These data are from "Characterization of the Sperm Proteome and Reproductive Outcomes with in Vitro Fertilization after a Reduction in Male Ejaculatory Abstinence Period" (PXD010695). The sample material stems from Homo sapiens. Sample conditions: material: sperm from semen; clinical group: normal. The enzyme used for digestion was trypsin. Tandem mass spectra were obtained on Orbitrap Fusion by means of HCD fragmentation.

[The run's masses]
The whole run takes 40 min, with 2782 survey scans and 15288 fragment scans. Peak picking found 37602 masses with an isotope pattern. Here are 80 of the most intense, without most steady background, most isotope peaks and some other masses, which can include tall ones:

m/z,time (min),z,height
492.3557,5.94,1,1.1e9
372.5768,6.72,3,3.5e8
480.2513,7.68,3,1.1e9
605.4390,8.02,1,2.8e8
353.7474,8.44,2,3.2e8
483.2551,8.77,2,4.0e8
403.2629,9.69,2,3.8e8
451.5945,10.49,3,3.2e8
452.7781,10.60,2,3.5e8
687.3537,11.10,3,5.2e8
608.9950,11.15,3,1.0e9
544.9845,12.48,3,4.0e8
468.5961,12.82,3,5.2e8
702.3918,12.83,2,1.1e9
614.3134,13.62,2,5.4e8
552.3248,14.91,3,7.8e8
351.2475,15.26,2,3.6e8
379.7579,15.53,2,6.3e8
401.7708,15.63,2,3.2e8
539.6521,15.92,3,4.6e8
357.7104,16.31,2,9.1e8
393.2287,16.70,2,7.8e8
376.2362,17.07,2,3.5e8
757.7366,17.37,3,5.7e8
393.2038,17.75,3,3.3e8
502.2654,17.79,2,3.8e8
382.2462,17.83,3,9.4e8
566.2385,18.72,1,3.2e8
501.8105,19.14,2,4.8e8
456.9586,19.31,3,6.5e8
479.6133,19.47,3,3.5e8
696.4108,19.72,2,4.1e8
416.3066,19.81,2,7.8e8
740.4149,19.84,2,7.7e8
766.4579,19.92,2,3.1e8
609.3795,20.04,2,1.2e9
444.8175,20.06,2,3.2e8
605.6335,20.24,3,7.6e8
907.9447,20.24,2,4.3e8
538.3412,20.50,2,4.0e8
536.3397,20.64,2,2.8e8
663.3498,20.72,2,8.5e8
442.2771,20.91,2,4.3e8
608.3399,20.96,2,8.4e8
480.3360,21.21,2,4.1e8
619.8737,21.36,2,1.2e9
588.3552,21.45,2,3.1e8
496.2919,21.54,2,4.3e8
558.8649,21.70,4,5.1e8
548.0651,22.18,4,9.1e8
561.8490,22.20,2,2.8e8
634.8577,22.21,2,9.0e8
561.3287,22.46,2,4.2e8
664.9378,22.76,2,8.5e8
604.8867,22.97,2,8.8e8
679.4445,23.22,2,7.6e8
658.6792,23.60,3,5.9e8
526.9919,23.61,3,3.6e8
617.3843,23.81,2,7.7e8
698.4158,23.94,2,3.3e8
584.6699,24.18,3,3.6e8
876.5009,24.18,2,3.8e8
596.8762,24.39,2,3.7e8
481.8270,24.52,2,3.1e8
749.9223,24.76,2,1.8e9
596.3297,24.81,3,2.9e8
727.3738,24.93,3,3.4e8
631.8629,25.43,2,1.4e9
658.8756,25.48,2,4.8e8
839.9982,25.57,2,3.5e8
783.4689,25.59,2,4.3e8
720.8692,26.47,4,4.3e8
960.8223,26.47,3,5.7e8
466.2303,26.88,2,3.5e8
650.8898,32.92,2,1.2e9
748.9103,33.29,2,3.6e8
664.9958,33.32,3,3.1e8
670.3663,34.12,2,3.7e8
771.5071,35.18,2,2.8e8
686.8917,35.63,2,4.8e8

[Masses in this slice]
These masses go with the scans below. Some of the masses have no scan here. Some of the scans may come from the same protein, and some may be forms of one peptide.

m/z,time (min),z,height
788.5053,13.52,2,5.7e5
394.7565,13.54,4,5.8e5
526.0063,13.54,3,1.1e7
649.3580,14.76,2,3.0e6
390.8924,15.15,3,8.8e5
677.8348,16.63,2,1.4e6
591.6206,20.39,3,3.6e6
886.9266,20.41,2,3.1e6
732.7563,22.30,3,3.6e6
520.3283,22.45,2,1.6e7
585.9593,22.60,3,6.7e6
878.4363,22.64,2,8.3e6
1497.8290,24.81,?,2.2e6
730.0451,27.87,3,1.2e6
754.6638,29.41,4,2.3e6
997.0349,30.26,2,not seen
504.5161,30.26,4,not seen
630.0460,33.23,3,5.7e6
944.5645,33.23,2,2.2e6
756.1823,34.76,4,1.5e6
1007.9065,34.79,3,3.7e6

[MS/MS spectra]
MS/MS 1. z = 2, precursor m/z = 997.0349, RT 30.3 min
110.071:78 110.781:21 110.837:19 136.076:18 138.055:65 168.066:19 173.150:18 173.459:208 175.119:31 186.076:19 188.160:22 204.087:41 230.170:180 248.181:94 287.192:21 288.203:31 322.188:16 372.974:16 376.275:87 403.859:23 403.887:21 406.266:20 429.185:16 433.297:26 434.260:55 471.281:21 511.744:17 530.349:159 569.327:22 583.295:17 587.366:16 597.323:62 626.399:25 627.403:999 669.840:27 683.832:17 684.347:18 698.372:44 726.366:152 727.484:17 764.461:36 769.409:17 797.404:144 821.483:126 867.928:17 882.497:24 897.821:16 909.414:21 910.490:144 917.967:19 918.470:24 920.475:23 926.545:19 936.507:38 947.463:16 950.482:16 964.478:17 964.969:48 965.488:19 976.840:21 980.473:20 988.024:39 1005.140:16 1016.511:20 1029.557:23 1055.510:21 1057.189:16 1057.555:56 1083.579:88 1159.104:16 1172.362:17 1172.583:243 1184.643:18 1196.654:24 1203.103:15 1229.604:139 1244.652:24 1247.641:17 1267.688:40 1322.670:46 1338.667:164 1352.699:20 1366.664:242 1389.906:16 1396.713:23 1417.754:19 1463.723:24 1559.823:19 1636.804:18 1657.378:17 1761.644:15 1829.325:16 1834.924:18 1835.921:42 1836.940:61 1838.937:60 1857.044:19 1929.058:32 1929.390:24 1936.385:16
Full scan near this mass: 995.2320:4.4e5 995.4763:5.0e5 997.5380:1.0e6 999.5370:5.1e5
Plausible peptides: {"(+229.16)-GFYEALFDGHPPGK(+229.16)": 0.99}
Source protein: Isoform 2 of Elongation factor 1-delta (EEF1D, P29692-2)
Assignments:
m/z 376.275: y1 +K(+229.16)
m/z 433.297: y2 +G
m/z 530.349: y3 +P
m/z 627.403: y4 +P
m/z 764.461: y5 +H
m/z 821.483: y6 +G
m/z 936.507: y7 +D
m/z 1083.579: y8 +F
m/z 1196.654: y9 +L
m/z 1267.688: y10 +A
m/z 287.192: b1 +(+229.16)-G
m/z 434.260: b2 +F
m/z 597.323: b3 +Y
m/z 726.366: b4 +E
m/z 797.404: b5 +A
m/z 910.490: b6 +L
m/z 1057.555: b7 +F
m/z 1172.583: b8 +D
m/z 1229.604: b9 +G
m/z 1366.664: b10 +H
m/z 683.832: b10++
m/z 1463.723: b11 +P
m/z 406.266: a2
m/z 569.327: a3
m/z 698.372: a4
m/z 769.409: a5
m/z 882.497: a6
m/z 1029.557: a7
m/z 1338.667: a10
m/z 988.024: prec-H2O++
m/z 110.071: immonium H
m/z 136.076: immonium Y
m/z 230.170: cleaved tag

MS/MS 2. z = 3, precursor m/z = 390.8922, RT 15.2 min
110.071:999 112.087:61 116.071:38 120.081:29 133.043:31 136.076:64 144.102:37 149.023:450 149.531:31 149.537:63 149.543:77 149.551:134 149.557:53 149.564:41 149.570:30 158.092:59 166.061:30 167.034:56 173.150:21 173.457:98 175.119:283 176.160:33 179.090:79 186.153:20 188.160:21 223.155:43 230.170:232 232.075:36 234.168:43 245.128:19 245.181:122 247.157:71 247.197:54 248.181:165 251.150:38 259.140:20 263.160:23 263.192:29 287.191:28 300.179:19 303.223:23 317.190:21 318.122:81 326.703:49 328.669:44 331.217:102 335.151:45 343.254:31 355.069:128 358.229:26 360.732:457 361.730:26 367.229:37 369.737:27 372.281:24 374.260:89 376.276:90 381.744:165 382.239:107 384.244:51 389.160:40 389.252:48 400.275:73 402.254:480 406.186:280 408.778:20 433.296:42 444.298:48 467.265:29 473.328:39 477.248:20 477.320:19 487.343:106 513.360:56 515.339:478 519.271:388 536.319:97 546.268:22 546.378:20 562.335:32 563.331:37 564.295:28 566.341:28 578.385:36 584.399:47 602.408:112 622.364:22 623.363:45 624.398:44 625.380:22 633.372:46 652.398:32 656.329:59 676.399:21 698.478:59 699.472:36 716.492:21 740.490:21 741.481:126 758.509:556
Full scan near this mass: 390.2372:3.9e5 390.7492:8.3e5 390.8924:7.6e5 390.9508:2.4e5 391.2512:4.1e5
Plausible peptides: {"(+229.16)-TALHLAC(+57.02)R": 0.99}
Source protein: Arf-GAP with GTPase, ANK repeat and PH domain-containing protein 11 (AGAP11, Q8TF27) (or a close relative)
Assignments:
m/z 175.119: y1 +R
m/z 335.151: y2 +C(+57.02)
m/z 406.186: y3 +A
m/z 519.271: y4 +L
m/z 656.329: y5 +H
m/z 328.669: y5++
m/z 331.217: b1 +(+229.16)-T
m/z 402.254: b2 +A
m/z 515.339: b3 +L
m/z 652.398: b4 +H
m/z 326.703: b4++
m/z 158.092: y1-NH3
m/z 318.122: y2-NH3
m/z 389.160: y3-NH3
m/z 384.244: b2-H2O
m/z 303.223: a1
m/z 374.260: a2
m/z 487.343: a3
m/z 223.155: LH-CO internal
m/z 232.075: AC(+57.02) internal
m/z 251.150: LH internal
m/z 110.071: immonium H
m/z 112.087: immonium R-NH3
m/z 133.043: immonium C(cam)
m/z 230.170: cleaved tag

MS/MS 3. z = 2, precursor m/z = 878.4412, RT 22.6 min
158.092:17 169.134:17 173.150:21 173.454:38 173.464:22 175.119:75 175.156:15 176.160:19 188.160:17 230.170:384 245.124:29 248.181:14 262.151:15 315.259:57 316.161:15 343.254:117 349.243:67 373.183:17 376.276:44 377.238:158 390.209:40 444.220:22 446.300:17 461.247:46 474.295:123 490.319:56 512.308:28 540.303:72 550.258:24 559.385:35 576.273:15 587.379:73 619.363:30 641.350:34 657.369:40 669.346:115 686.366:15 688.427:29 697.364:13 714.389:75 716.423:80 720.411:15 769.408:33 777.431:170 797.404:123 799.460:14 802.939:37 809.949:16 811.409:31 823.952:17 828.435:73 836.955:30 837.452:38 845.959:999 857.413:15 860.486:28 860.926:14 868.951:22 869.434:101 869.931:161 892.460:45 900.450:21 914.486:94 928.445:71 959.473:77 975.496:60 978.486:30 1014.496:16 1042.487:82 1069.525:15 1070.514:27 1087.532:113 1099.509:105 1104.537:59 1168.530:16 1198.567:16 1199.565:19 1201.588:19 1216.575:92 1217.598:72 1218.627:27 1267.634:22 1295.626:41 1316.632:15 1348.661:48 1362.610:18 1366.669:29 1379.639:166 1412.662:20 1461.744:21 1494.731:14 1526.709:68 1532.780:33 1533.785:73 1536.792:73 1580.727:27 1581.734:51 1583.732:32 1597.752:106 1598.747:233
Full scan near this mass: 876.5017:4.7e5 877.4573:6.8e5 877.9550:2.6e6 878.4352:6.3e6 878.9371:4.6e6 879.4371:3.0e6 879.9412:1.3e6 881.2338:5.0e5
Plausible peptides: {"(+229.16)-FYEQMNGPVAGASR": 0.99}
Source protein: Isoform 2 of Elongation factor 1-delta (EEF1D, P29692-2) (or a close relative)
Assignments:
m/z 175.119: y1 +R
m/z 262.151: y2 +S
m/z 390.209: y4 +GA
m/z 461.247: y5 +A
m/z 657.369: y7 +PV
m/z 714.389: y8 +G
m/z 828.435: y9 +N
m/z 959.473: y10 +M
m/z 1087.532: y11 +Q
m/z 1216.575: y12 +E
m/z 1379.639: y13 +Y
m/z 377.238: b1 +(+229.16)-F
m/z 540.303: b2 +Y
m/z 669.346: b3 +E
m/z 797.404: b4 +Q
m/z 928.445: b5 +M
m/z 1042.487: b6 +N
m/z 1099.509: b7 +G
m/z 1295.626: b9 +PV
m/z 1366.669: b10 +A
m/z 1494.731: b12 +GA
m/z 158.092: y1-NH3
m/z 245.124: y2-NH3
m/z 316.161: y3-NH3
m/z 373.183: y4-NH3
m/z 444.220: y5-NH3
m/z 697.364: y8-NH3
m/z 811.409: y9-NH3
m/z 1069.525: y11-H2O
m/z 1070.514: y11-NH3
m/z 1198.567: y12-H2O
m/z 1362.610: y13-NH3
m/z 1348.661: b10-H2O
m/z 349.243: a1
m/z 512.308: a2
m/z 641.350: a3
m/z 769.408: a4
m/z 900.450: a5
m/z 1014.496: a6
m/z 1267.634: a9
m/z 869.434: prec-H2O++
m/z 869.931: prec-NH3++
m/z 230.170: cleaved tag
m/z 1199.565: y12-H2O 13C
Likely also present: (+229.16)-LMIEM(+15.99)DGTENK(+229.16) (2+), giving y1 376.276, b2 474.295, y2 490.319, b3 587.379, y3 619.363, b4 716.423, y4 720.411, y5 777.431, y6 892.460, b6 978.486, y8 1168.530, y10 1412.662

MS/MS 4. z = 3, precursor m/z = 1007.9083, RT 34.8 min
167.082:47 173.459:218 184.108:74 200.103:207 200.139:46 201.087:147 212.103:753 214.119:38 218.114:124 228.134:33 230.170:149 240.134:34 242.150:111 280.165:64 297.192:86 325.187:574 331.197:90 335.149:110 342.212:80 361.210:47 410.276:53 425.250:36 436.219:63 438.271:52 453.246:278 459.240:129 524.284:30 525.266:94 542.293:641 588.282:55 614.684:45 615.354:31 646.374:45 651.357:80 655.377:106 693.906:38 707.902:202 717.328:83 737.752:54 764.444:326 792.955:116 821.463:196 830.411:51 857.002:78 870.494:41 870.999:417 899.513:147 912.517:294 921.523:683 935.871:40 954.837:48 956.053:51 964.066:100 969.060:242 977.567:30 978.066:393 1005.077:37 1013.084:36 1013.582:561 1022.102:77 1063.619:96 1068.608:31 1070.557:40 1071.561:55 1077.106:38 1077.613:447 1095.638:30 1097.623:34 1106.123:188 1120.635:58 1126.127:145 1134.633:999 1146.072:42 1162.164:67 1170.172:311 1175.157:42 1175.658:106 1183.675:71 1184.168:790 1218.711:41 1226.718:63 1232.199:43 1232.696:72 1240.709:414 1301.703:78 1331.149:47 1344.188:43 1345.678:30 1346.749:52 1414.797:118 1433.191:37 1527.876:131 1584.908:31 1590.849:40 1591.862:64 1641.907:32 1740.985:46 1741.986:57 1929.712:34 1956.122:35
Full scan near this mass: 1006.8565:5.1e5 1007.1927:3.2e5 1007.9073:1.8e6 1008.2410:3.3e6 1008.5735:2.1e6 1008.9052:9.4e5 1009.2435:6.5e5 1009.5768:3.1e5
Plausible peptides: {"(+229.16)-NDEELNK(+229.16)LLGGVTIAQGGVLPNIQA": 0.99}
Source protein: Histone H2AX (H2AX, P16104) (or a close relative)
Assignments:
m/z 218.114: y2 +QA
m/z 331.197: y3 +I
m/z 542.293: y5 +PN
m/z 655.377: y6 +L
m/z 459.240: b2 +(+229.16)-ND
m/z 588.282: b3 +E
m/z 717.328: b4 +E
m/z 830.411: b5 +L
m/z 1301.703: b7 +NK(+229.16)
m/z 651.357: b7++
m/z 1414.797: b8 +L
m/z 707.902: b8++
m/z 1527.876: b9 +L
m/z 764.444: b9++
m/z 1584.908: b10 +G
m/z 792.955: b10++
m/z 1641.907: b11 +G
m/z 821.463: b11++
m/z 1740.985: b12 +V
m/z 870.999: b12++
m/z 921.523: b13++ +T
m/z 978.066: b14++ +I
m/z 1013.582: b15++ +A
m/z 1077.613: b16++ +Q
m/z 1106.123: b17++ +G
m/z 1134.633: b18++ +G
m/z 1184.168: b19++ +V
m/z 1240.709: b20++ +L
m/z 200.103: y2-H2O
m/z 201.087: y2-NH3
m/z 525.266: y5-NH3
m/z 912.517: b13-H2O++
m/z 969.060: b14-H2O++
m/z 1005.077: b15-NH3++
m/z 1068.608: b16-H2O++
m/z 1126.127: b18-NH3++
m/z 1175.157: b19-H2O++
m/z 1175.658: b19-NH3++
m/z 1232.199: b20-NH3++
m/z 184.108: PN-CO internal
m/z 200.139: LN-CO internal
m/z 212.103: PN internal
m/z 214.119: GGV internal
m/z 228.134: LN internal
m/z 242.150: IQ internal
m/z 325.187: LPN internal
m/z 438.271: LPNI internal
m/z 453.246: PNIQ internal
m/z 230.170: cleaved tag
m/z 1232.696: b20-NH3++ 13C
m/z 1741.986: b12 13C

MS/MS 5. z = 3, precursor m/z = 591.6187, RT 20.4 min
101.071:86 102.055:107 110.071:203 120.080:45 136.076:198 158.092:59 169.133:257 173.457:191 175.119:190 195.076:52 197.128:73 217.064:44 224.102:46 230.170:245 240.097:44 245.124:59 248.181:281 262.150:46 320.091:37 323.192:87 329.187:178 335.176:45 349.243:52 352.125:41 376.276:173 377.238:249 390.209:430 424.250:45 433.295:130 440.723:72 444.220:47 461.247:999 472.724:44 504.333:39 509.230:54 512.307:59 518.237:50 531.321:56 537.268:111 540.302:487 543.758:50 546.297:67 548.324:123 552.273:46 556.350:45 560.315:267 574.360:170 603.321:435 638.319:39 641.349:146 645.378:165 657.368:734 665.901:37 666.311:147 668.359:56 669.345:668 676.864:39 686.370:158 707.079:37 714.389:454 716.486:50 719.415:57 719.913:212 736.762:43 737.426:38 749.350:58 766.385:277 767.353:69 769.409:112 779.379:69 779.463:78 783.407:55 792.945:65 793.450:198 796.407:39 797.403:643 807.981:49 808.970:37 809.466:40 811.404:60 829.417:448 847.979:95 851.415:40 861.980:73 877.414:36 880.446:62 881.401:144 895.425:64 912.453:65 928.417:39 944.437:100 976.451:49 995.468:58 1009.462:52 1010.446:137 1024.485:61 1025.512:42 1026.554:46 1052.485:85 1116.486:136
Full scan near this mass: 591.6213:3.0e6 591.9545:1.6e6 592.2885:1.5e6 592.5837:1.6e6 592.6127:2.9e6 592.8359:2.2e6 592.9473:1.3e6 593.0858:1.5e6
Relative to scan 3, this peptide measures about 16.97 Da heavier. Recurring here: scan 3's b3, b4, y1, y2, y4, y5, y7 and y8. Shifted by that mass: that scan's b7 to 1116.486, y10 to 976.451.
Plausible peptides: {"(+229.16)-FYEQM(+15.99)N(+0.98)GPVAGASR": 0.99}
Source protein: Isoform 2 of Elongation factor 1-delta (EEF1D, P29692-2) (or a close relative)
Assignments:
m/z 175.119: y1 +R
m/z 262.150: y2 +S
m/z 390.209: y4 +GA
m/z 461.247: y5 +A
m/z 560.315: y6 +V
m/z 657.368: y7 +P
m/z 329.187: y7++
m/z 714.389: y8 +G
m/z 829.417: y9 +N(+0.98)
m/z 976.451: y10 +M(+15.99)
m/z 377.238: b1 +(+229.16)-F
m/z 540.302: b2 +Y
m/z 669.345: b3 +E
m/z 797.403: b4 +Q
m/z 944.437: b5 +M(+15.99)
m/z 1116.486: b7 +N(+0.98)G
m/z 158.092: y1-NH3
m/z 245.124: y2-NH3
m/z 444.220: y5-NH3
m/z 811.404: y9-H2O
m/z 912.453: y10-CH4SO
m/z 543.758: y11-H2O++
m/z 995.468: b6-CH4SO
m/z 1052.485: b7-CH4SO
m/z 349.243: a1
m/z 512.307: a2
m/z 641.349: a3
m/z 769.409: a4
m/z 169.133: PV-CO internal
m/z 197.128: PV internal
m/z 320.091: M(+15.99)N(+0.98)G internal
m/z 101.071: immonium Q
m/z 102.055: immonium E
m/z 120.080: immonium F
m/z 136.076: immonium Y
m/z 230.170: cleaved tag

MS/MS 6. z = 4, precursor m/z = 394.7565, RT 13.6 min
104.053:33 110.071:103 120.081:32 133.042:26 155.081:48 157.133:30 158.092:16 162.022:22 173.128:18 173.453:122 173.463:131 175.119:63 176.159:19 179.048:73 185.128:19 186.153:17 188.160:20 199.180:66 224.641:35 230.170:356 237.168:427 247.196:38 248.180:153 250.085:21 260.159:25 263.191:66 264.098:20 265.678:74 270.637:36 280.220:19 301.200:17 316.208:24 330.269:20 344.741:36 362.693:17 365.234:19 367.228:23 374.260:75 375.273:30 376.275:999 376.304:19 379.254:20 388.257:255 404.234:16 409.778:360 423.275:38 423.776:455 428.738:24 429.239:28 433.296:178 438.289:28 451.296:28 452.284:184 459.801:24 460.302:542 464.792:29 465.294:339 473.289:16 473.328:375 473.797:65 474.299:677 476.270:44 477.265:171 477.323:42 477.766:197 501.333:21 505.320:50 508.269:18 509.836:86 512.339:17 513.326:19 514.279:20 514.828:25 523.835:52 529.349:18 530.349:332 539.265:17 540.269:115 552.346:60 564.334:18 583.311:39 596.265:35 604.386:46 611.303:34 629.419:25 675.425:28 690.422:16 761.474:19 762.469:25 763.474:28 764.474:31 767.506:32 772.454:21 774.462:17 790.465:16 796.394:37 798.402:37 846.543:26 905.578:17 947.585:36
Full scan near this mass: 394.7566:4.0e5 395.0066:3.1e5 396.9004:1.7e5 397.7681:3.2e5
Plausible peptides: {"(+229.16)-K(+229.16)TSATVGPK(+229.16)": 0.99}
Source protein: Histone H2AX (H2AX, P16104)
Assignments:
m/z 376.275: y1 +K(+229.16)
m/z 473.328: y2 +P
m/z 237.168: y2++
m/z 530.349: y3 +G
m/z 265.678: y3++
m/z 629.419: y4 +V
m/z 344.741: b2++ +(+229.16)-K(+229.16)T
m/z 388.257: b3++ +S
m/z 846.543: b4 +A
m/z 423.776: b4++
m/z 947.585: b5 +T
m/z 474.299: b5++
m/z 523.835: b6++ +V
m/z 552.346: b7++ +G
m/z 512.339: y3-H2O
m/z 513.326: y3-NH3
m/z 379.254: b3-H2O++
m/z 465.294: b5-H2O++
m/z 514.828: b6-H2O++
m/z 155.081: GP internal
m/z 230.170: cleaved tag

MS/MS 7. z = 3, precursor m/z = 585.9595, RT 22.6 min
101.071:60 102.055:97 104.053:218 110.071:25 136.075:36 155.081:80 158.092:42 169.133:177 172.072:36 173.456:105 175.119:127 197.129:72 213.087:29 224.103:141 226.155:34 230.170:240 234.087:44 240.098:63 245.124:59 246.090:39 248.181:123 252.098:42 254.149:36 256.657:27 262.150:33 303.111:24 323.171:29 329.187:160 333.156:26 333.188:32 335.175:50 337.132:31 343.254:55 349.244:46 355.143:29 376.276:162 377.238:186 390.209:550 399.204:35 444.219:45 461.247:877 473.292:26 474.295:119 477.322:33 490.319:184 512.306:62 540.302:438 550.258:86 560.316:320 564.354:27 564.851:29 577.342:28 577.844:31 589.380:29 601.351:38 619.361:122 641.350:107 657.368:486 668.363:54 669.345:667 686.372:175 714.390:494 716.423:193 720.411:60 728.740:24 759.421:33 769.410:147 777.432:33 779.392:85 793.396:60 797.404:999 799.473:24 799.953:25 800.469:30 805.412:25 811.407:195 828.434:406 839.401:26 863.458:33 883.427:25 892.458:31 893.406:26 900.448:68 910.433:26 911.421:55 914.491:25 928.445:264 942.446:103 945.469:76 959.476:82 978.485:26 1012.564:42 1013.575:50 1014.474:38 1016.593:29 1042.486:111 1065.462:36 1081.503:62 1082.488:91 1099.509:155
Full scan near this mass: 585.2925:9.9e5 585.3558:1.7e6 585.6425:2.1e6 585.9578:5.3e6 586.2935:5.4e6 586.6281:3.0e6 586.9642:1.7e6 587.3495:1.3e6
Same neutral mass as scan 3, at another charge and at about the same time. Shared peaks include scan 3's y1, y2, y4, y5, y7, y8, y9 and y10.
Plausible peptides: {"(+229.16)-FYEQMNGPVAGASR": 0.99}
Source protein: Isoform 2 of Elongation factor 1-delta (EEF1D, P29692-2) (or a close relative)
Assignments:
m/z 175.119: y1 +R
m/z 262.150: y2 +S
m/z 333.188: y3 +A
m/z 390.209: y4 +G
m/z 461.247: y5 +A
m/z 560.316: y6 +V
m/z 657.368: y7 +P
m/z 329.187: y7++
m/z 714.390: y8 +G
m/z 828.434: y9 +N
m/z 959.476: y10 +M
m/z 377.238: b1 +(+229.16)-F
m/z 540.302: b2 +Y
m/z 669.345: b3 +E
m/z 797.404: b4 +Q
m/z 928.445: b5 +M
m/z 1042.486: b6 +N
m/z 1099.509: b7 +G
m/z 158.092: y1-NH3
m/z 245.124: y2-NH3
m/z 444.219: y5-NH3
m/z 811.407: y9-NH3
m/z 942.446: y10-NH3
m/z 779.392: b4-H2O
m/z 910.433: b5-H2O
m/z 911.421: b5-NH3
m/z 1081.503: b7-H2O
m/z 1082.488: b7-NH3
m/z 349.244: a1
m/z 512.306: a2
m/z 641.350: a3
m/z 769.410: a4
m/z 900.448: a5
m/z 155.081: GP internal
m/z 169.133: PV-CO internal
m/z 172.072: NG internal
m/z 197.129: PV internal
m/z 246.090: MN internal
m/z 254.149: GPV internal
m/z 303.111: MNG internal
m/z 101.071: immonium Q
m/z 102.055: immonium E
m/z 104.053: immonium M
m/z 136.075: immonium Y
m/z 230.170: cleaved tag

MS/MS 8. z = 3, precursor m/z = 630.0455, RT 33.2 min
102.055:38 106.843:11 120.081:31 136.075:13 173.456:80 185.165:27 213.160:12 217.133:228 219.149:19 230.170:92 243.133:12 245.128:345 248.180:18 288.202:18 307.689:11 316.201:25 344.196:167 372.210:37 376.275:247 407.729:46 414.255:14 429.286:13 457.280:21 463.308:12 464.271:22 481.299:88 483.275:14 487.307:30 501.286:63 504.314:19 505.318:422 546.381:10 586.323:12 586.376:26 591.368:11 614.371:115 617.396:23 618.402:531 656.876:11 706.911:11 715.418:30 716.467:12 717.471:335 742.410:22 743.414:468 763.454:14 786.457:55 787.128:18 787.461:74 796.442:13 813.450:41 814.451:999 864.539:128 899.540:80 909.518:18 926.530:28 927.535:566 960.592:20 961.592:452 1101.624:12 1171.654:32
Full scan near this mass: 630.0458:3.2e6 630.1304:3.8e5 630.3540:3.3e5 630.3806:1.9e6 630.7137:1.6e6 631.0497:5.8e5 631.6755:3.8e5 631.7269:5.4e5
Plausible peptides: {"(+229.16)-PSSIEAIPFVIEK(+229.16)": 0.99}
Source protein: 2-hydroxyacyl-CoA lyase 1 (HACL1, Q9UJ83)
Assignments:
m/z 376.275: y1 +K(+229.16)
m/z 505.318: y2 +E
m/z 618.402: y3 +I
m/z 717.471: y4 +V
m/z 864.539: y5 +F
m/z 961.592: y6 +P
m/z 481.299: y6++
m/z 414.255: b2 +(+229.16)-PS
m/z 501.286: b3 +S
m/z 614.371: b4 +I
m/z 743.414: b5 +E
m/z 814.451: b6 +A
m/z 927.535: b7 +I
m/z 1171.654: b9 +PF
m/z 487.307: y2-H2O
m/z 483.275: b3-H2O
m/z 796.442: b6-H2O
m/z 909.518: b7-H2O
m/z 586.376: a4
m/z 715.418: a5
m/z 786.457: a6
m/z 899.540: a7
m/z 185.165: VI-CO internal
m/z 213.160: VI internal
m/z 217.133: PF-CO internal
m/z 243.133: IE internal
m/z 245.128: PF internal
m/z 344.196: PFV internal
m/z 457.280: IPFV internal
m/z 586.323: PFVIE internal
m/z 102.055: immonium E
m/z 120.081: immonium F
m/z 230.170: cleaved tag

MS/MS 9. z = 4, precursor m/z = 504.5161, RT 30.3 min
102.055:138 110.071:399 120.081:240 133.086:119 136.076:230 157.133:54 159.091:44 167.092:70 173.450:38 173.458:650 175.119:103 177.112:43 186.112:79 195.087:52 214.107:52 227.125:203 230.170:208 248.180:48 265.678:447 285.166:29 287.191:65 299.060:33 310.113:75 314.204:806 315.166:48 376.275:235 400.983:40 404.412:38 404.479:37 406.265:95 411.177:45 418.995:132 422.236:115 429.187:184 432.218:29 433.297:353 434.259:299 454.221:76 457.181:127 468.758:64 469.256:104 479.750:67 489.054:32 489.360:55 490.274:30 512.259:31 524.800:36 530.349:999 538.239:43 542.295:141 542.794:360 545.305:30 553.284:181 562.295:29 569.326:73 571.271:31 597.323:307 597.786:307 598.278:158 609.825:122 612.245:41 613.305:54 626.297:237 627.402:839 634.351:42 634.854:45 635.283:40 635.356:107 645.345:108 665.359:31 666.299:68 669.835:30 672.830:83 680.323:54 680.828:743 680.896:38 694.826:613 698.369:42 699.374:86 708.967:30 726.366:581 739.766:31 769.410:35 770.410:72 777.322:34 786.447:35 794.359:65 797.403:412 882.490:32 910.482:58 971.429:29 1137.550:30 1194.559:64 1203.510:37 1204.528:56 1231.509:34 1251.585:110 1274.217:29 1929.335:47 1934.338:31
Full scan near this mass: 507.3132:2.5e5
Against scan 1, the neutral mass is about 21.98 Da heavier. Recurring here: scan 1's b3, b4, b5, b6, y1, y2, y3 and y4. Shifted by that mass, divided by the ion's charge: that scan's b8 to 1194.559, b9 to 1251.585, b10++ to 694.826.
Plausible peptides: {"(+229.16)-GFYEALFDGHPPGK(+229.16) plus a sodium ion in place of a proton (+21.982 Da), site not determined": 0.90}
Source protein: Isoform 2 of Elongation factor 1-delta (EEF1D, P29692-2)
Assignments:
m/z 376.275: y1 +K(+229.16)
m/z 433.297: y2 +G
m/z 530.349: y3 +P
m/z 265.678: y3++
m/z 627.402: y4 +P
m/z 314.204: y4++
m/z 479.750: y7++ +D(+21.98)GH
m/z 553.284: y8++ +F
m/z 609.825: y9++ +L
m/z 645.345: y10++ +A
m/z 287.191: b1 +(+229.16)-G
m/z 434.259: b2 +F
m/z 597.323: b3 +Y
m/z 726.366: b4 +E
m/z 797.403: b5 +A
m/z 910.482: b6 +L
m/z 1194.559: b8 +FD(+21.98)
m/z 1251.585: b9 +G
m/z 694.826: b10++ +H
m/z 406.265: a2
m/z 569.326: a3
m/z 698.369: a4
m/z 769.410: a5
m/z 882.490: a6
m/z 167.092: GH-CO internal
m/z 195.087: GH internal
m/z 102.055: immonium E
m/z 110.071: immonium H
m/z 120.081: immonium F
m/z 136.076: immonium Y
m/z 230.170: cleaved tag

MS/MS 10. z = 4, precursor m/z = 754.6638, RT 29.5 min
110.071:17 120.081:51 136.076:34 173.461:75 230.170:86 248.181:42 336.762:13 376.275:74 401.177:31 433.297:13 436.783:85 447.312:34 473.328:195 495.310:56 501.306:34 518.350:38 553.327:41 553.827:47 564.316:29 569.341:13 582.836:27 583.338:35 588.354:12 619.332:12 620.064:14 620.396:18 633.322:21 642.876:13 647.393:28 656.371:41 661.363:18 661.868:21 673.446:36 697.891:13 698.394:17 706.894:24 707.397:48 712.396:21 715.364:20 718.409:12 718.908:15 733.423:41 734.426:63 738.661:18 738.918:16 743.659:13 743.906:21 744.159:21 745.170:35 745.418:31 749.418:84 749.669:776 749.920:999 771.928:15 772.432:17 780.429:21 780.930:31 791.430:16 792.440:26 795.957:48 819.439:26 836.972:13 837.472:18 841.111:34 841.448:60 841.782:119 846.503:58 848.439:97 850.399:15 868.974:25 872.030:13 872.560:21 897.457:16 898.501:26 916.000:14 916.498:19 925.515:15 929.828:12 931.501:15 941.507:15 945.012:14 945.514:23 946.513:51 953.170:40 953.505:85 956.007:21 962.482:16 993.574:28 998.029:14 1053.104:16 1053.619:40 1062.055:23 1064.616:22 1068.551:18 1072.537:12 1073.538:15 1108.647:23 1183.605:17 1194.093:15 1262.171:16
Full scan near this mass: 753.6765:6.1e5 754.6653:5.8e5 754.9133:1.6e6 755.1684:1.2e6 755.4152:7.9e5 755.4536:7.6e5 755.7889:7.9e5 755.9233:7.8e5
Plausible peptides: {"(+229.16)-K(+229.16)IGDEYFTFITDC(+57.02)K(+229.16)DPK(+229.16) with a sodium ion in place of a proton (+21.982 Da) (unlocalised)": 0.90}
Source protein: T-complex protein 1 subunit gamma (CCT3, P49368)
Assignments:
m/z 376.275: y1 +K(+229.16)
m/z 473.328: y2 +P
m/z 588.354: y3 +D
m/z 553.327: y5++ +C(+57.02)K(+229.16)
m/z 1072.537: y13++
m/z 715.364: y13+++
m/z 872.560: b4
m/z 436.783: b4++
m/z 501.306: b5++ +E
m/z 582.836: b6++ +Y
m/z 656.371: b7++ +F
m/z 706.894: b8++ +T
m/z 780.429: b9++ +F
m/z 836.972: b10++ +I
m/z 956.007: b12++ +TD(+21.98)
m/z 848.439: b15+++ +C(+57.02)K(+229.16)D
m/z 697.891: b8-H2O++
m/z 120.081: immonium F
m/z 136.076: immonium Y
m/z 230.170: cleaved tag
m/z 553.827: y5++ 13C
m/z 583.338: b6++ 13C
m/z 698.394: b8-H2O++ 13C
m/z 780.930: b9++ 13C
m/z 837.472: b10++ 13C

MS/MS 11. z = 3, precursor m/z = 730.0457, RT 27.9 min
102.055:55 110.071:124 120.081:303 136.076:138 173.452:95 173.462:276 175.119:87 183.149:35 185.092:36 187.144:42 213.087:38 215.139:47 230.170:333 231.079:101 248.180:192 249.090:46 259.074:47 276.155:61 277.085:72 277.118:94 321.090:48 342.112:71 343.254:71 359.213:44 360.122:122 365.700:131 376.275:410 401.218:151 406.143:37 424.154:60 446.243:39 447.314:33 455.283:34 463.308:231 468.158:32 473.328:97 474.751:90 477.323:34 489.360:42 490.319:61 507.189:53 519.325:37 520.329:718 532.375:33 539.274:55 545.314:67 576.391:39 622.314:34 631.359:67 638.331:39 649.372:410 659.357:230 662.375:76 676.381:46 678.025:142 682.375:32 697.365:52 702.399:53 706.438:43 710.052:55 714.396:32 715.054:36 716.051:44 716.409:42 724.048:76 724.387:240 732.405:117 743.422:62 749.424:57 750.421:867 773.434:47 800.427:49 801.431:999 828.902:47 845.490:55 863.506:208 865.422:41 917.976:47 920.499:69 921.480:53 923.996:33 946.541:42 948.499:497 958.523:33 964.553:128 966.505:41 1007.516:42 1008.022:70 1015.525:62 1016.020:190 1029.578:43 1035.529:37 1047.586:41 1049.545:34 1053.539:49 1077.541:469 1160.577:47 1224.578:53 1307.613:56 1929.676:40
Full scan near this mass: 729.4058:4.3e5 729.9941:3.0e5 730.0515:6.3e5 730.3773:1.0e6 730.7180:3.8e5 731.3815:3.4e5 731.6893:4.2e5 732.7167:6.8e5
Plausible peptides: {"(+229.16)-ESVNAAFEM(+15.99)TLTEGSK(+229.16)": 0.99}
Source protein: Enoyl-CoA hydratase, mitochondrial (ECHS1, P30084)
Assignments:
m/z 376.275: y1 +K(+229.16)
m/z 463.308: y2 +S
m/z 520.329: y3 +G
m/z 649.372: y4 +E
m/z 750.421: y5 +T
m/z 863.506: y6 +L
m/z 964.553: y7 +T
m/z 359.213: b1 +(+229.16)-E
m/z 446.243: b2 +S
m/z 545.314: b3 +V
m/z 659.357: b4 +N
m/z 801.431: b6 +AA
m/z 948.499: b7 +F
m/z 1077.541: b8 +E
m/z 1224.578: b9 +M(+15.99)
m/z 631.359: y4-H2O
m/z 732.405: y5-H2O
m/z 845.490: y6-H2O
m/z 946.541: y7-H2O
m/z 1047.586: y8-CH4SO
m/z 1160.577: b9-CH4SO
m/z 1307.613: b10-H2O
m/z 773.434: a6
m/z 920.499: a7
m/z 1049.545: a8
m/z 724.048: prec-H2O+++
m/z 187.144: TL-CO internal
m/z 215.139: TL internal
m/z 231.079: M(+15.99)T-H2O internal
m/z 249.090: M(+15.99)T internal
m/z 259.074: EM(+15.99)-H2O internal
m/z 277.085: EM(+15.99) internal
m/z 277.118: FE internal
m/z 406.143: FEM(+15.99)-H2O internal
m/z 424.154: FEM(+15.99) internal
m/z 102.055: immonium E
m/z 120.081: immonium F
m/z 230.170: cleaved tag

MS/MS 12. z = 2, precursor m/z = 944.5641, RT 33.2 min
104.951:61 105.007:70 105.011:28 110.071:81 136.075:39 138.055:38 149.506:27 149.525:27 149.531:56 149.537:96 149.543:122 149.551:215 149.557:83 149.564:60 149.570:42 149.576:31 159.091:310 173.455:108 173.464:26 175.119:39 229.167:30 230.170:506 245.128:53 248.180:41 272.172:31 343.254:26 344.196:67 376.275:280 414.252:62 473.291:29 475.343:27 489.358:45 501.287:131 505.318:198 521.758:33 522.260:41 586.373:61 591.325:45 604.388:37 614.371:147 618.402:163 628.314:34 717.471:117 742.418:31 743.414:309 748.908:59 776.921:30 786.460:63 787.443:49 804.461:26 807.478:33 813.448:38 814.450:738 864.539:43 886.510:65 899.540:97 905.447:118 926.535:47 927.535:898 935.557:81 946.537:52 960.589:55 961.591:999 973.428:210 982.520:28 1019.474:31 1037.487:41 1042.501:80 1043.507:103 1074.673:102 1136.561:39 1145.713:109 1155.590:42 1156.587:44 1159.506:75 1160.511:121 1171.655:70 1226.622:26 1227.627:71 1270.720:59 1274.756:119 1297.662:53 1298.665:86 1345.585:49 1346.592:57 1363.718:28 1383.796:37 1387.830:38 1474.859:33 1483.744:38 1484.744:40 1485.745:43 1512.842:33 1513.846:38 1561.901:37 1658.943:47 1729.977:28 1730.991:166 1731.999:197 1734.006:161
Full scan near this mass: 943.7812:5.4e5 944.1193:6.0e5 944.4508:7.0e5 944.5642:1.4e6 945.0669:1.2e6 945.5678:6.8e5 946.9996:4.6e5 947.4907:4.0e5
The same neutral mass as scan 8, at another charge and at about the same time. Shared peaks include that scan's b7, b9, y1, y2, y3, y4, y5 and y6.
Plausible peptides: {"(+229.16)-PSSIEAIPFVIEK(+229.16)": 0.99}
Source protein: 2-hydroxyacyl-CoA lyase 1 (HACL1, Q9UJ83)
Assignments:
m/z 376.275: y1 +K(+229.16)
m/z 505.318: y2 +E
m/z 618.402: y3 +I
m/z 717.471: y4 +V
m/z 864.539: y5 +F
m/z 961.591: y6 +P
m/z 1074.673: y7 +I
m/z 1145.713: y8 +A
m/z 1274.756: y9 +E
m/z 1387.830: y10 +I
m/z 1474.859: y11 +S
m/z 1561.901: y12 +S
m/z 414.252: b2 +(+229.16)-PS
m/z 501.287: b3 +S
m/z 614.371: b4 +I
m/z 743.414: b5 +E
m/z 814.450: b6 +A
m/z 927.535: b7 +I
m/z 1171.655: b9 +PF
m/z 1270.720: b10 +V
m/z 1383.796: b11 +I
m/z 1512.842: b12 +E
m/z 473.291: a3
m/z 586.373: a4
m/z 786.460: a6
m/z 899.540: a7
m/z 935.557: prec-H2O++
m/z 245.128: PF internal
m/z 344.196: PFV internal
m/z 230.170: cleaved tag
m/z 1513.846: b12 13C

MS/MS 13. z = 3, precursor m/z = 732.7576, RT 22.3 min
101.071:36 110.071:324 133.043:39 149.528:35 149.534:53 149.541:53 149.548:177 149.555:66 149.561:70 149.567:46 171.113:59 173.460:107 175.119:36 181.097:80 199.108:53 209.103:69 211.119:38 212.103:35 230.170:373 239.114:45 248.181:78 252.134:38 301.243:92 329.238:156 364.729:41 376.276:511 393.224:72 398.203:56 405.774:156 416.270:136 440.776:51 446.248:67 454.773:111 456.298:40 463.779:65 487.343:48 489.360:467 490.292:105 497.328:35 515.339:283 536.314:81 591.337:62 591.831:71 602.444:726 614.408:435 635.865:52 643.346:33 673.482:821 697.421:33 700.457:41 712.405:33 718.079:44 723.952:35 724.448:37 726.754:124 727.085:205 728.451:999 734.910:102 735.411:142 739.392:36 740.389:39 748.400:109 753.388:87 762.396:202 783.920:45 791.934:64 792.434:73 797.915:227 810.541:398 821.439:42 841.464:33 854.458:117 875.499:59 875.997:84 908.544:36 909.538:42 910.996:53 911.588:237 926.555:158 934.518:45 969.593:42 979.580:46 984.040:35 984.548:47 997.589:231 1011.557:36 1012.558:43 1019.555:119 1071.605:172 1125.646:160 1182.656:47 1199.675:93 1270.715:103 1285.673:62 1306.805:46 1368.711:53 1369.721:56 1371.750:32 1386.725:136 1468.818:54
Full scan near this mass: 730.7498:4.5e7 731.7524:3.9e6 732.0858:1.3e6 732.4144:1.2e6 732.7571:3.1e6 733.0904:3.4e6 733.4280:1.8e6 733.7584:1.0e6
Plausible peptides: {"(+229.16)-VSVVNPTAQC(+57.02)THALLK(+229.16)": 0.99}
Source protein: Glypican-4 (GPC4, O75487)
Assignments:
m/z 376.276: y1 +K(+229.16)
m/z 489.360: y2 +L
m/z 602.444: y3 +L
m/z 673.482: y4 +A
m/z 810.541: y5 +H
m/z 405.774: y5++
m/z 911.588: y6 +T
m/z 456.298: y6++
m/z 536.314: y7++ +C(+57.02)
m/z 1199.675: y8 +Q
m/z 1270.715: y9 +A
m/z 635.865: y9++
m/z 1371.750: y10 +T
m/z 1468.818: y11 +P
m/z 734.910: y11++
m/z 791.934: y12++ +N
m/z 841.464: y13++ +V
m/z 934.518: y15++ +SV
m/z 329.238: b1 +(+229.16)-V
m/z 416.270: b2 +S
m/z 515.339: b3 +V
m/z 614.408: b4 +V
m/z 728.451: b5 +N
m/z 926.555: b7 +PT
m/z 997.589: b8 +A
m/z 1125.646: b9 +Q
m/z 1285.673: b10 +C(+57.02)
m/z 1386.725: b11 +T
m/z 762.396: b12++ +H
m/z 797.915: b13++ +A
m/z 854.458: b14++ +L
m/z 910.996: b15++ +L
m/z 1182.656: y8-NH3
m/z 591.337: y8-H2O++
m/z 591.831: y8-NH3++
m/z 497.328: b3-H2O
m/z 908.544: b7-H2O
m/z 979.580: b8-H2O
m/z 1368.711: b11-H2O
m/z 753.388: b12-H2O++
m/z 301.243: a1
m/z 487.343: a3
m/z 700.457: a5
m/z 969.593: a8
m/z 726.754: prec-H2O+++
m/z 727.085: prec-NH3+++
m/z 171.113: PT-CO internal
m/z 181.097: PT-H2O internal
m/z 199.108: PT internal
m/z 209.103: HA internal
m/z 211.119: TH-CO internal
m/z 212.103: NP internal
m/z 239.114: TH internal
m/z 398.203: PTAQ internal
m/z 101.071: immonium Q
m/z 110.071: immonium H
m/z 133.043: immonium C(cam)
m/z 230.170: cleaved tag
m/z 735.411: y11++ 13C
m/z 792.434: y12++ 13C
m/z 1369.721: b11-H2O 13C

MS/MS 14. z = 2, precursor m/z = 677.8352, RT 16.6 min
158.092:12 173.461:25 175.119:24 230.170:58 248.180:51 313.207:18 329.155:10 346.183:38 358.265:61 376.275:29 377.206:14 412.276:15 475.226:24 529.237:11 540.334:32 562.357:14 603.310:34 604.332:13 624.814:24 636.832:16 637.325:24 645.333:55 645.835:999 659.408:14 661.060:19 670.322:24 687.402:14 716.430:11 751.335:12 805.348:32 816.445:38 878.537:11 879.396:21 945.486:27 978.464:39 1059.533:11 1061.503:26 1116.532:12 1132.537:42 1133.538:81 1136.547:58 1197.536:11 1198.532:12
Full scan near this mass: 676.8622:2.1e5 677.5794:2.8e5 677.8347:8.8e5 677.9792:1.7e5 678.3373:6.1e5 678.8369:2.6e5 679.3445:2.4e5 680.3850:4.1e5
Plausible peptides: {"(+229.16)-M(+15.99)VQFEENGR": 0.90}
Source protein: T-complex protein 1 subunit gamma (CCT3, P49368)
Assignments:
m/z 175.119: y1 +R
m/z 346.183: y3 +NG
m/z 475.226: y4 +E
m/z 751.335: y6 +FE
m/z 879.396: y7 +Q
m/z 978.464: y8 +V
m/z 377.206: b1 +(+229.16)-M(+15.99)
m/z 604.332: b3 +VQ
m/z 158.092: y1-NH3
m/z 329.155: y3-NH3
m/z 412.276: b2-CH4SO
m/z 540.334: b3-CH4SO
m/z 687.402: b4-CH4SO
m/z 816.445: b5-CH4SO
m/z 945.486: b6-CH4SO
m/z 1059.533: b7-CH4SO
m/z 645.835: prec-CH4SO++
m/z 230.170: cleaved tag

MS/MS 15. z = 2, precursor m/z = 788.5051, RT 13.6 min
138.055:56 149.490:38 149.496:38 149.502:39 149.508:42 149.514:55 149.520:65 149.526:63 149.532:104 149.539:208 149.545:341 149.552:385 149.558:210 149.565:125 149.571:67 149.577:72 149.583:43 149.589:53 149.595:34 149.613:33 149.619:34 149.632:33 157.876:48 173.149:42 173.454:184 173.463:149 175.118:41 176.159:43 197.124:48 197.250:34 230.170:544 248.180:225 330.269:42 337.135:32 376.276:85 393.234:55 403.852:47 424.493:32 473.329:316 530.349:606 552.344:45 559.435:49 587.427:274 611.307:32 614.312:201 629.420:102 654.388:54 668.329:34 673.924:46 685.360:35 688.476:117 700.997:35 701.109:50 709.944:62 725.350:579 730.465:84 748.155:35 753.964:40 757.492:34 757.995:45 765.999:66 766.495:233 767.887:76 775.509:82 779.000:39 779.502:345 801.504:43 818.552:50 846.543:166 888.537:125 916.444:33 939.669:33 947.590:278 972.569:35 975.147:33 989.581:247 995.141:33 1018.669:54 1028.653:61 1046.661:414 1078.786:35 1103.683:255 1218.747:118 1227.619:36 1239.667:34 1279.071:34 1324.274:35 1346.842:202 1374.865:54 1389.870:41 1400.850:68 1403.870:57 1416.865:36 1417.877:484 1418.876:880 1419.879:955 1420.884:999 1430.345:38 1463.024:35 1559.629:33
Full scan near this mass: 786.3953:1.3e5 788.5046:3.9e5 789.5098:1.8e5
The same neutral mass as scan 6, at another charge and at about the same time. Shared peaks include scan 6's b4, b5, b7++, y1, y2, y3 and y4.
Plausible peptides: {"(+229.16)-K(+229.16)TSATVGPK(+229.16)": 0.99}
Source protein: Histone H2AX (H2AX, P16104)
Assignments:
m/z 376.276: y1 +K(+229.16)
m/z 473.329: y2 +P
m/z 530.349: y3 +G
m/z 629.420: y4 +V
m/z 730.465: y5 +T
m/z 801.504: y6 +A
m/z 888.537: y7 +S
m/z 989.581: y8 +T
m/z 587.427: b1 +(+229.16)-K(+229.16)
m/z 688.476: b2 +T
m/z 775.509: b3 +S
m/z 846.543: b4 +A
m/z 947.590: b5 +T
m/z 1046.661: b6 +V
m/z 1103.683: b7 +G
m/z 552.344: b7++
m/z 757.492: b3-H2O
m/z 1028.653: b6-H2O
m/z 559.435: a1
m/z 818.552: a4
m/z 1018.669: a6
m/z 779.502: prec-H2O++
m/z 230.170: cleaved tag

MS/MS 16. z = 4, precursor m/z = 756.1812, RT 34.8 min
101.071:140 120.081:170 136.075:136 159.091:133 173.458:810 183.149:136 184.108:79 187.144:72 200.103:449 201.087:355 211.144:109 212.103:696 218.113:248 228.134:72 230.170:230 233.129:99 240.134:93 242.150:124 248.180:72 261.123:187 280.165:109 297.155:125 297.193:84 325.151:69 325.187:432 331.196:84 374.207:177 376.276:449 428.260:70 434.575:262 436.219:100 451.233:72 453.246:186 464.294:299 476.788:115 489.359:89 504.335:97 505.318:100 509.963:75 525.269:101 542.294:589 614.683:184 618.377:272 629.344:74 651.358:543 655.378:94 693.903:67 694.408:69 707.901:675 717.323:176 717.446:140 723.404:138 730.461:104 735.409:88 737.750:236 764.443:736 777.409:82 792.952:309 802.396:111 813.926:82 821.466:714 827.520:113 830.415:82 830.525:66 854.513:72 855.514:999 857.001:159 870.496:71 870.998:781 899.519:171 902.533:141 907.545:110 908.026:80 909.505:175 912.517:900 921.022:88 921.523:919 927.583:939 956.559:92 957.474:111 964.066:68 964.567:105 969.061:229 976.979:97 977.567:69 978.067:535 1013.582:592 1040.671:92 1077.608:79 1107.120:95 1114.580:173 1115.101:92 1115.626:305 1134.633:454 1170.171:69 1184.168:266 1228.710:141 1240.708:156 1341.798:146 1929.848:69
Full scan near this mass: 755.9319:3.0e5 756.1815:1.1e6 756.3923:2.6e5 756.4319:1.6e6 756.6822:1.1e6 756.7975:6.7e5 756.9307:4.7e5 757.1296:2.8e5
Same neutral mass as scan 4, in a different charge state and at about the same time. Shared peaks include scan 4's b16++, b18++, b19++, b20++, y2, y3, y5 and y6.
Plausible peptides: {"(+229.16)-NDEELNK(+229.16)LLGGVTIAQGGVLPNIQA": 0.99}
Source protein: Histone H2AX (H2AX, P16104) (or a close relative)
Assignments:
m/z 218.113: y2 +QA
m/z 331.196: y3 +I
m/z 542.294: y5 +PN
m/z 655.378: y6 +L
m/z 717.323: b4
m/z 830.415: b5 +L
m/z 651.358: b7++ +NK(+229.16)
m/z 707.901: b8++ +L
m/z 764.443: b9++ +L
m/z 792.952: b10++ +G
m/z 821.466: b11++ +G
m/z 870.998: b12++ +V
m/z 921.523: b13++ +T
m/z 978.067: b14++ +I
m/z 1013.582: b15++ +A
m/z 1077.608: b16++ +Q
m/z 1134.633: b18++ +GG
m/z 1184.168: b19++ +V
m/z 1240.708: b20++ +L
m/z 200.103: y2-H2O
m/z 201.087: y2-NH3
m/z 525.269: y5-NH3
m/z 912.517: b13-H2O++
m/z 969.061: b14-H2O++
m/z 183.149: LP-CO internal
m/z 184.108: PN-CO internal
m/z 211.144: LP internal
m/z 212.103: PN internal
m/z 228.134: LN internal
m/z 242.150: IQ internal
m/z 325.187: LPN internal
m/z 453.246: PNIQ internal
m/z 101.071: immonium Q
m/z 230.170: cleaved tag

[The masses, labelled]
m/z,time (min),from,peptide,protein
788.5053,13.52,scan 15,(+229.16)-K(+229.16)TSATVGPK(+229.16),H2AX
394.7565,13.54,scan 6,(+229.16)-K(+229.16)TSATVGPK(+229.16),H2AX
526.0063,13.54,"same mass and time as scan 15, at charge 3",(+229.16)-K(+229.16)TSATVGPK(+229.16),H2AX
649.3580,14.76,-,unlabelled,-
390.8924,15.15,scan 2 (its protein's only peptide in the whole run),(+229.16)-TALHLAC(+57.02)R,AGAP11 (or a close relative) (rests on one peptide)
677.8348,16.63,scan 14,(+229.16)-M(+15.99)VQFEENGR,CCT3
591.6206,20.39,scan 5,(+229.16)-FYEQM(+15.99)N(+0.98)GPVAGASR,EEF1D (or a close relative)
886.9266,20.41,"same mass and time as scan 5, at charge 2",(+229.16)-FYEQM(+15.99)N(+0.98)GPVAGASR,EEF1D (or a close relative)
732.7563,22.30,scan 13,(+229.16)-VSVVNPTAQC(+57.02)THALLK(+229.16),GPC4
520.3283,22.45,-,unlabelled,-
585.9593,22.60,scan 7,(+229.16)-FYEQMNGPVAGASR,EEF1D (or a close relative)
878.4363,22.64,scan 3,(+229.16)-FYEQMNGPVAGASR,EEF1D (or a close relative)
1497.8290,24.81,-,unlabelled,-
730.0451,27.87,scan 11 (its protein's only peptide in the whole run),(+229.16)-ESVNAAFEM(+15.99)TLTEGSK(+229.16),ECHS1 (rests on one peptide)
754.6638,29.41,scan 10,"(+229.16)-K(+229.16)IGDEYFTFITDC(+57.02)K(+229.16)DPK(+229.16) and a sodium ion in place of a proton (+21.982 Da), position not fixed by the fragments",CCT3
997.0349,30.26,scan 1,(+229.16)-GFYEALFDGHPPGK(+229.16),EEF1D
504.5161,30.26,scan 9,(+229.16)-GFYEALFDGHPPGK(+229.16) with a sodium ion in place of a proton (+21.982 Da) (unlocalised),EEF1D
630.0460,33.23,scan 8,(+229.16)-PSSIEAIPFVIEK(+229.16),HACL1
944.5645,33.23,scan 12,(+229.16)-PSSIEAIPFVIEK(+229.16),HACL1
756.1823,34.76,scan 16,(+229.16)-NDEELNK(+229.16)LLGGVTIAQGGVLPNIQA,H2AX (or a close relative)
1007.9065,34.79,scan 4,(+229.16)-NDEELNK(+229.16)LLGGVTIAQGGVLPNIQA,H2AX (or a close relative)

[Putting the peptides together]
- Scans 1, 3, 5, 7 and 9: 2 peptides of Isoform 2 of Elongation factor 1-delta (EEF1D, P29692-2). These scans cover residues 245-258 and 391-404 of its 647 residues. 1 of the peptides could also come from a close relative.
- Scans 4, 6, 15 and 16: 2 peptides of Histone H2AX (H2AX, P16104). These scans cover residues 90-114 and 120-128 of its 143 residues. 1 of the peptides could also come from a close relative.
- Scans 10 and 14: 2 peptides of T-complex protein 1 subunit gamma (CCT3, P49368). These scans cover residues 182-190 and 354-370 of its 545 residues.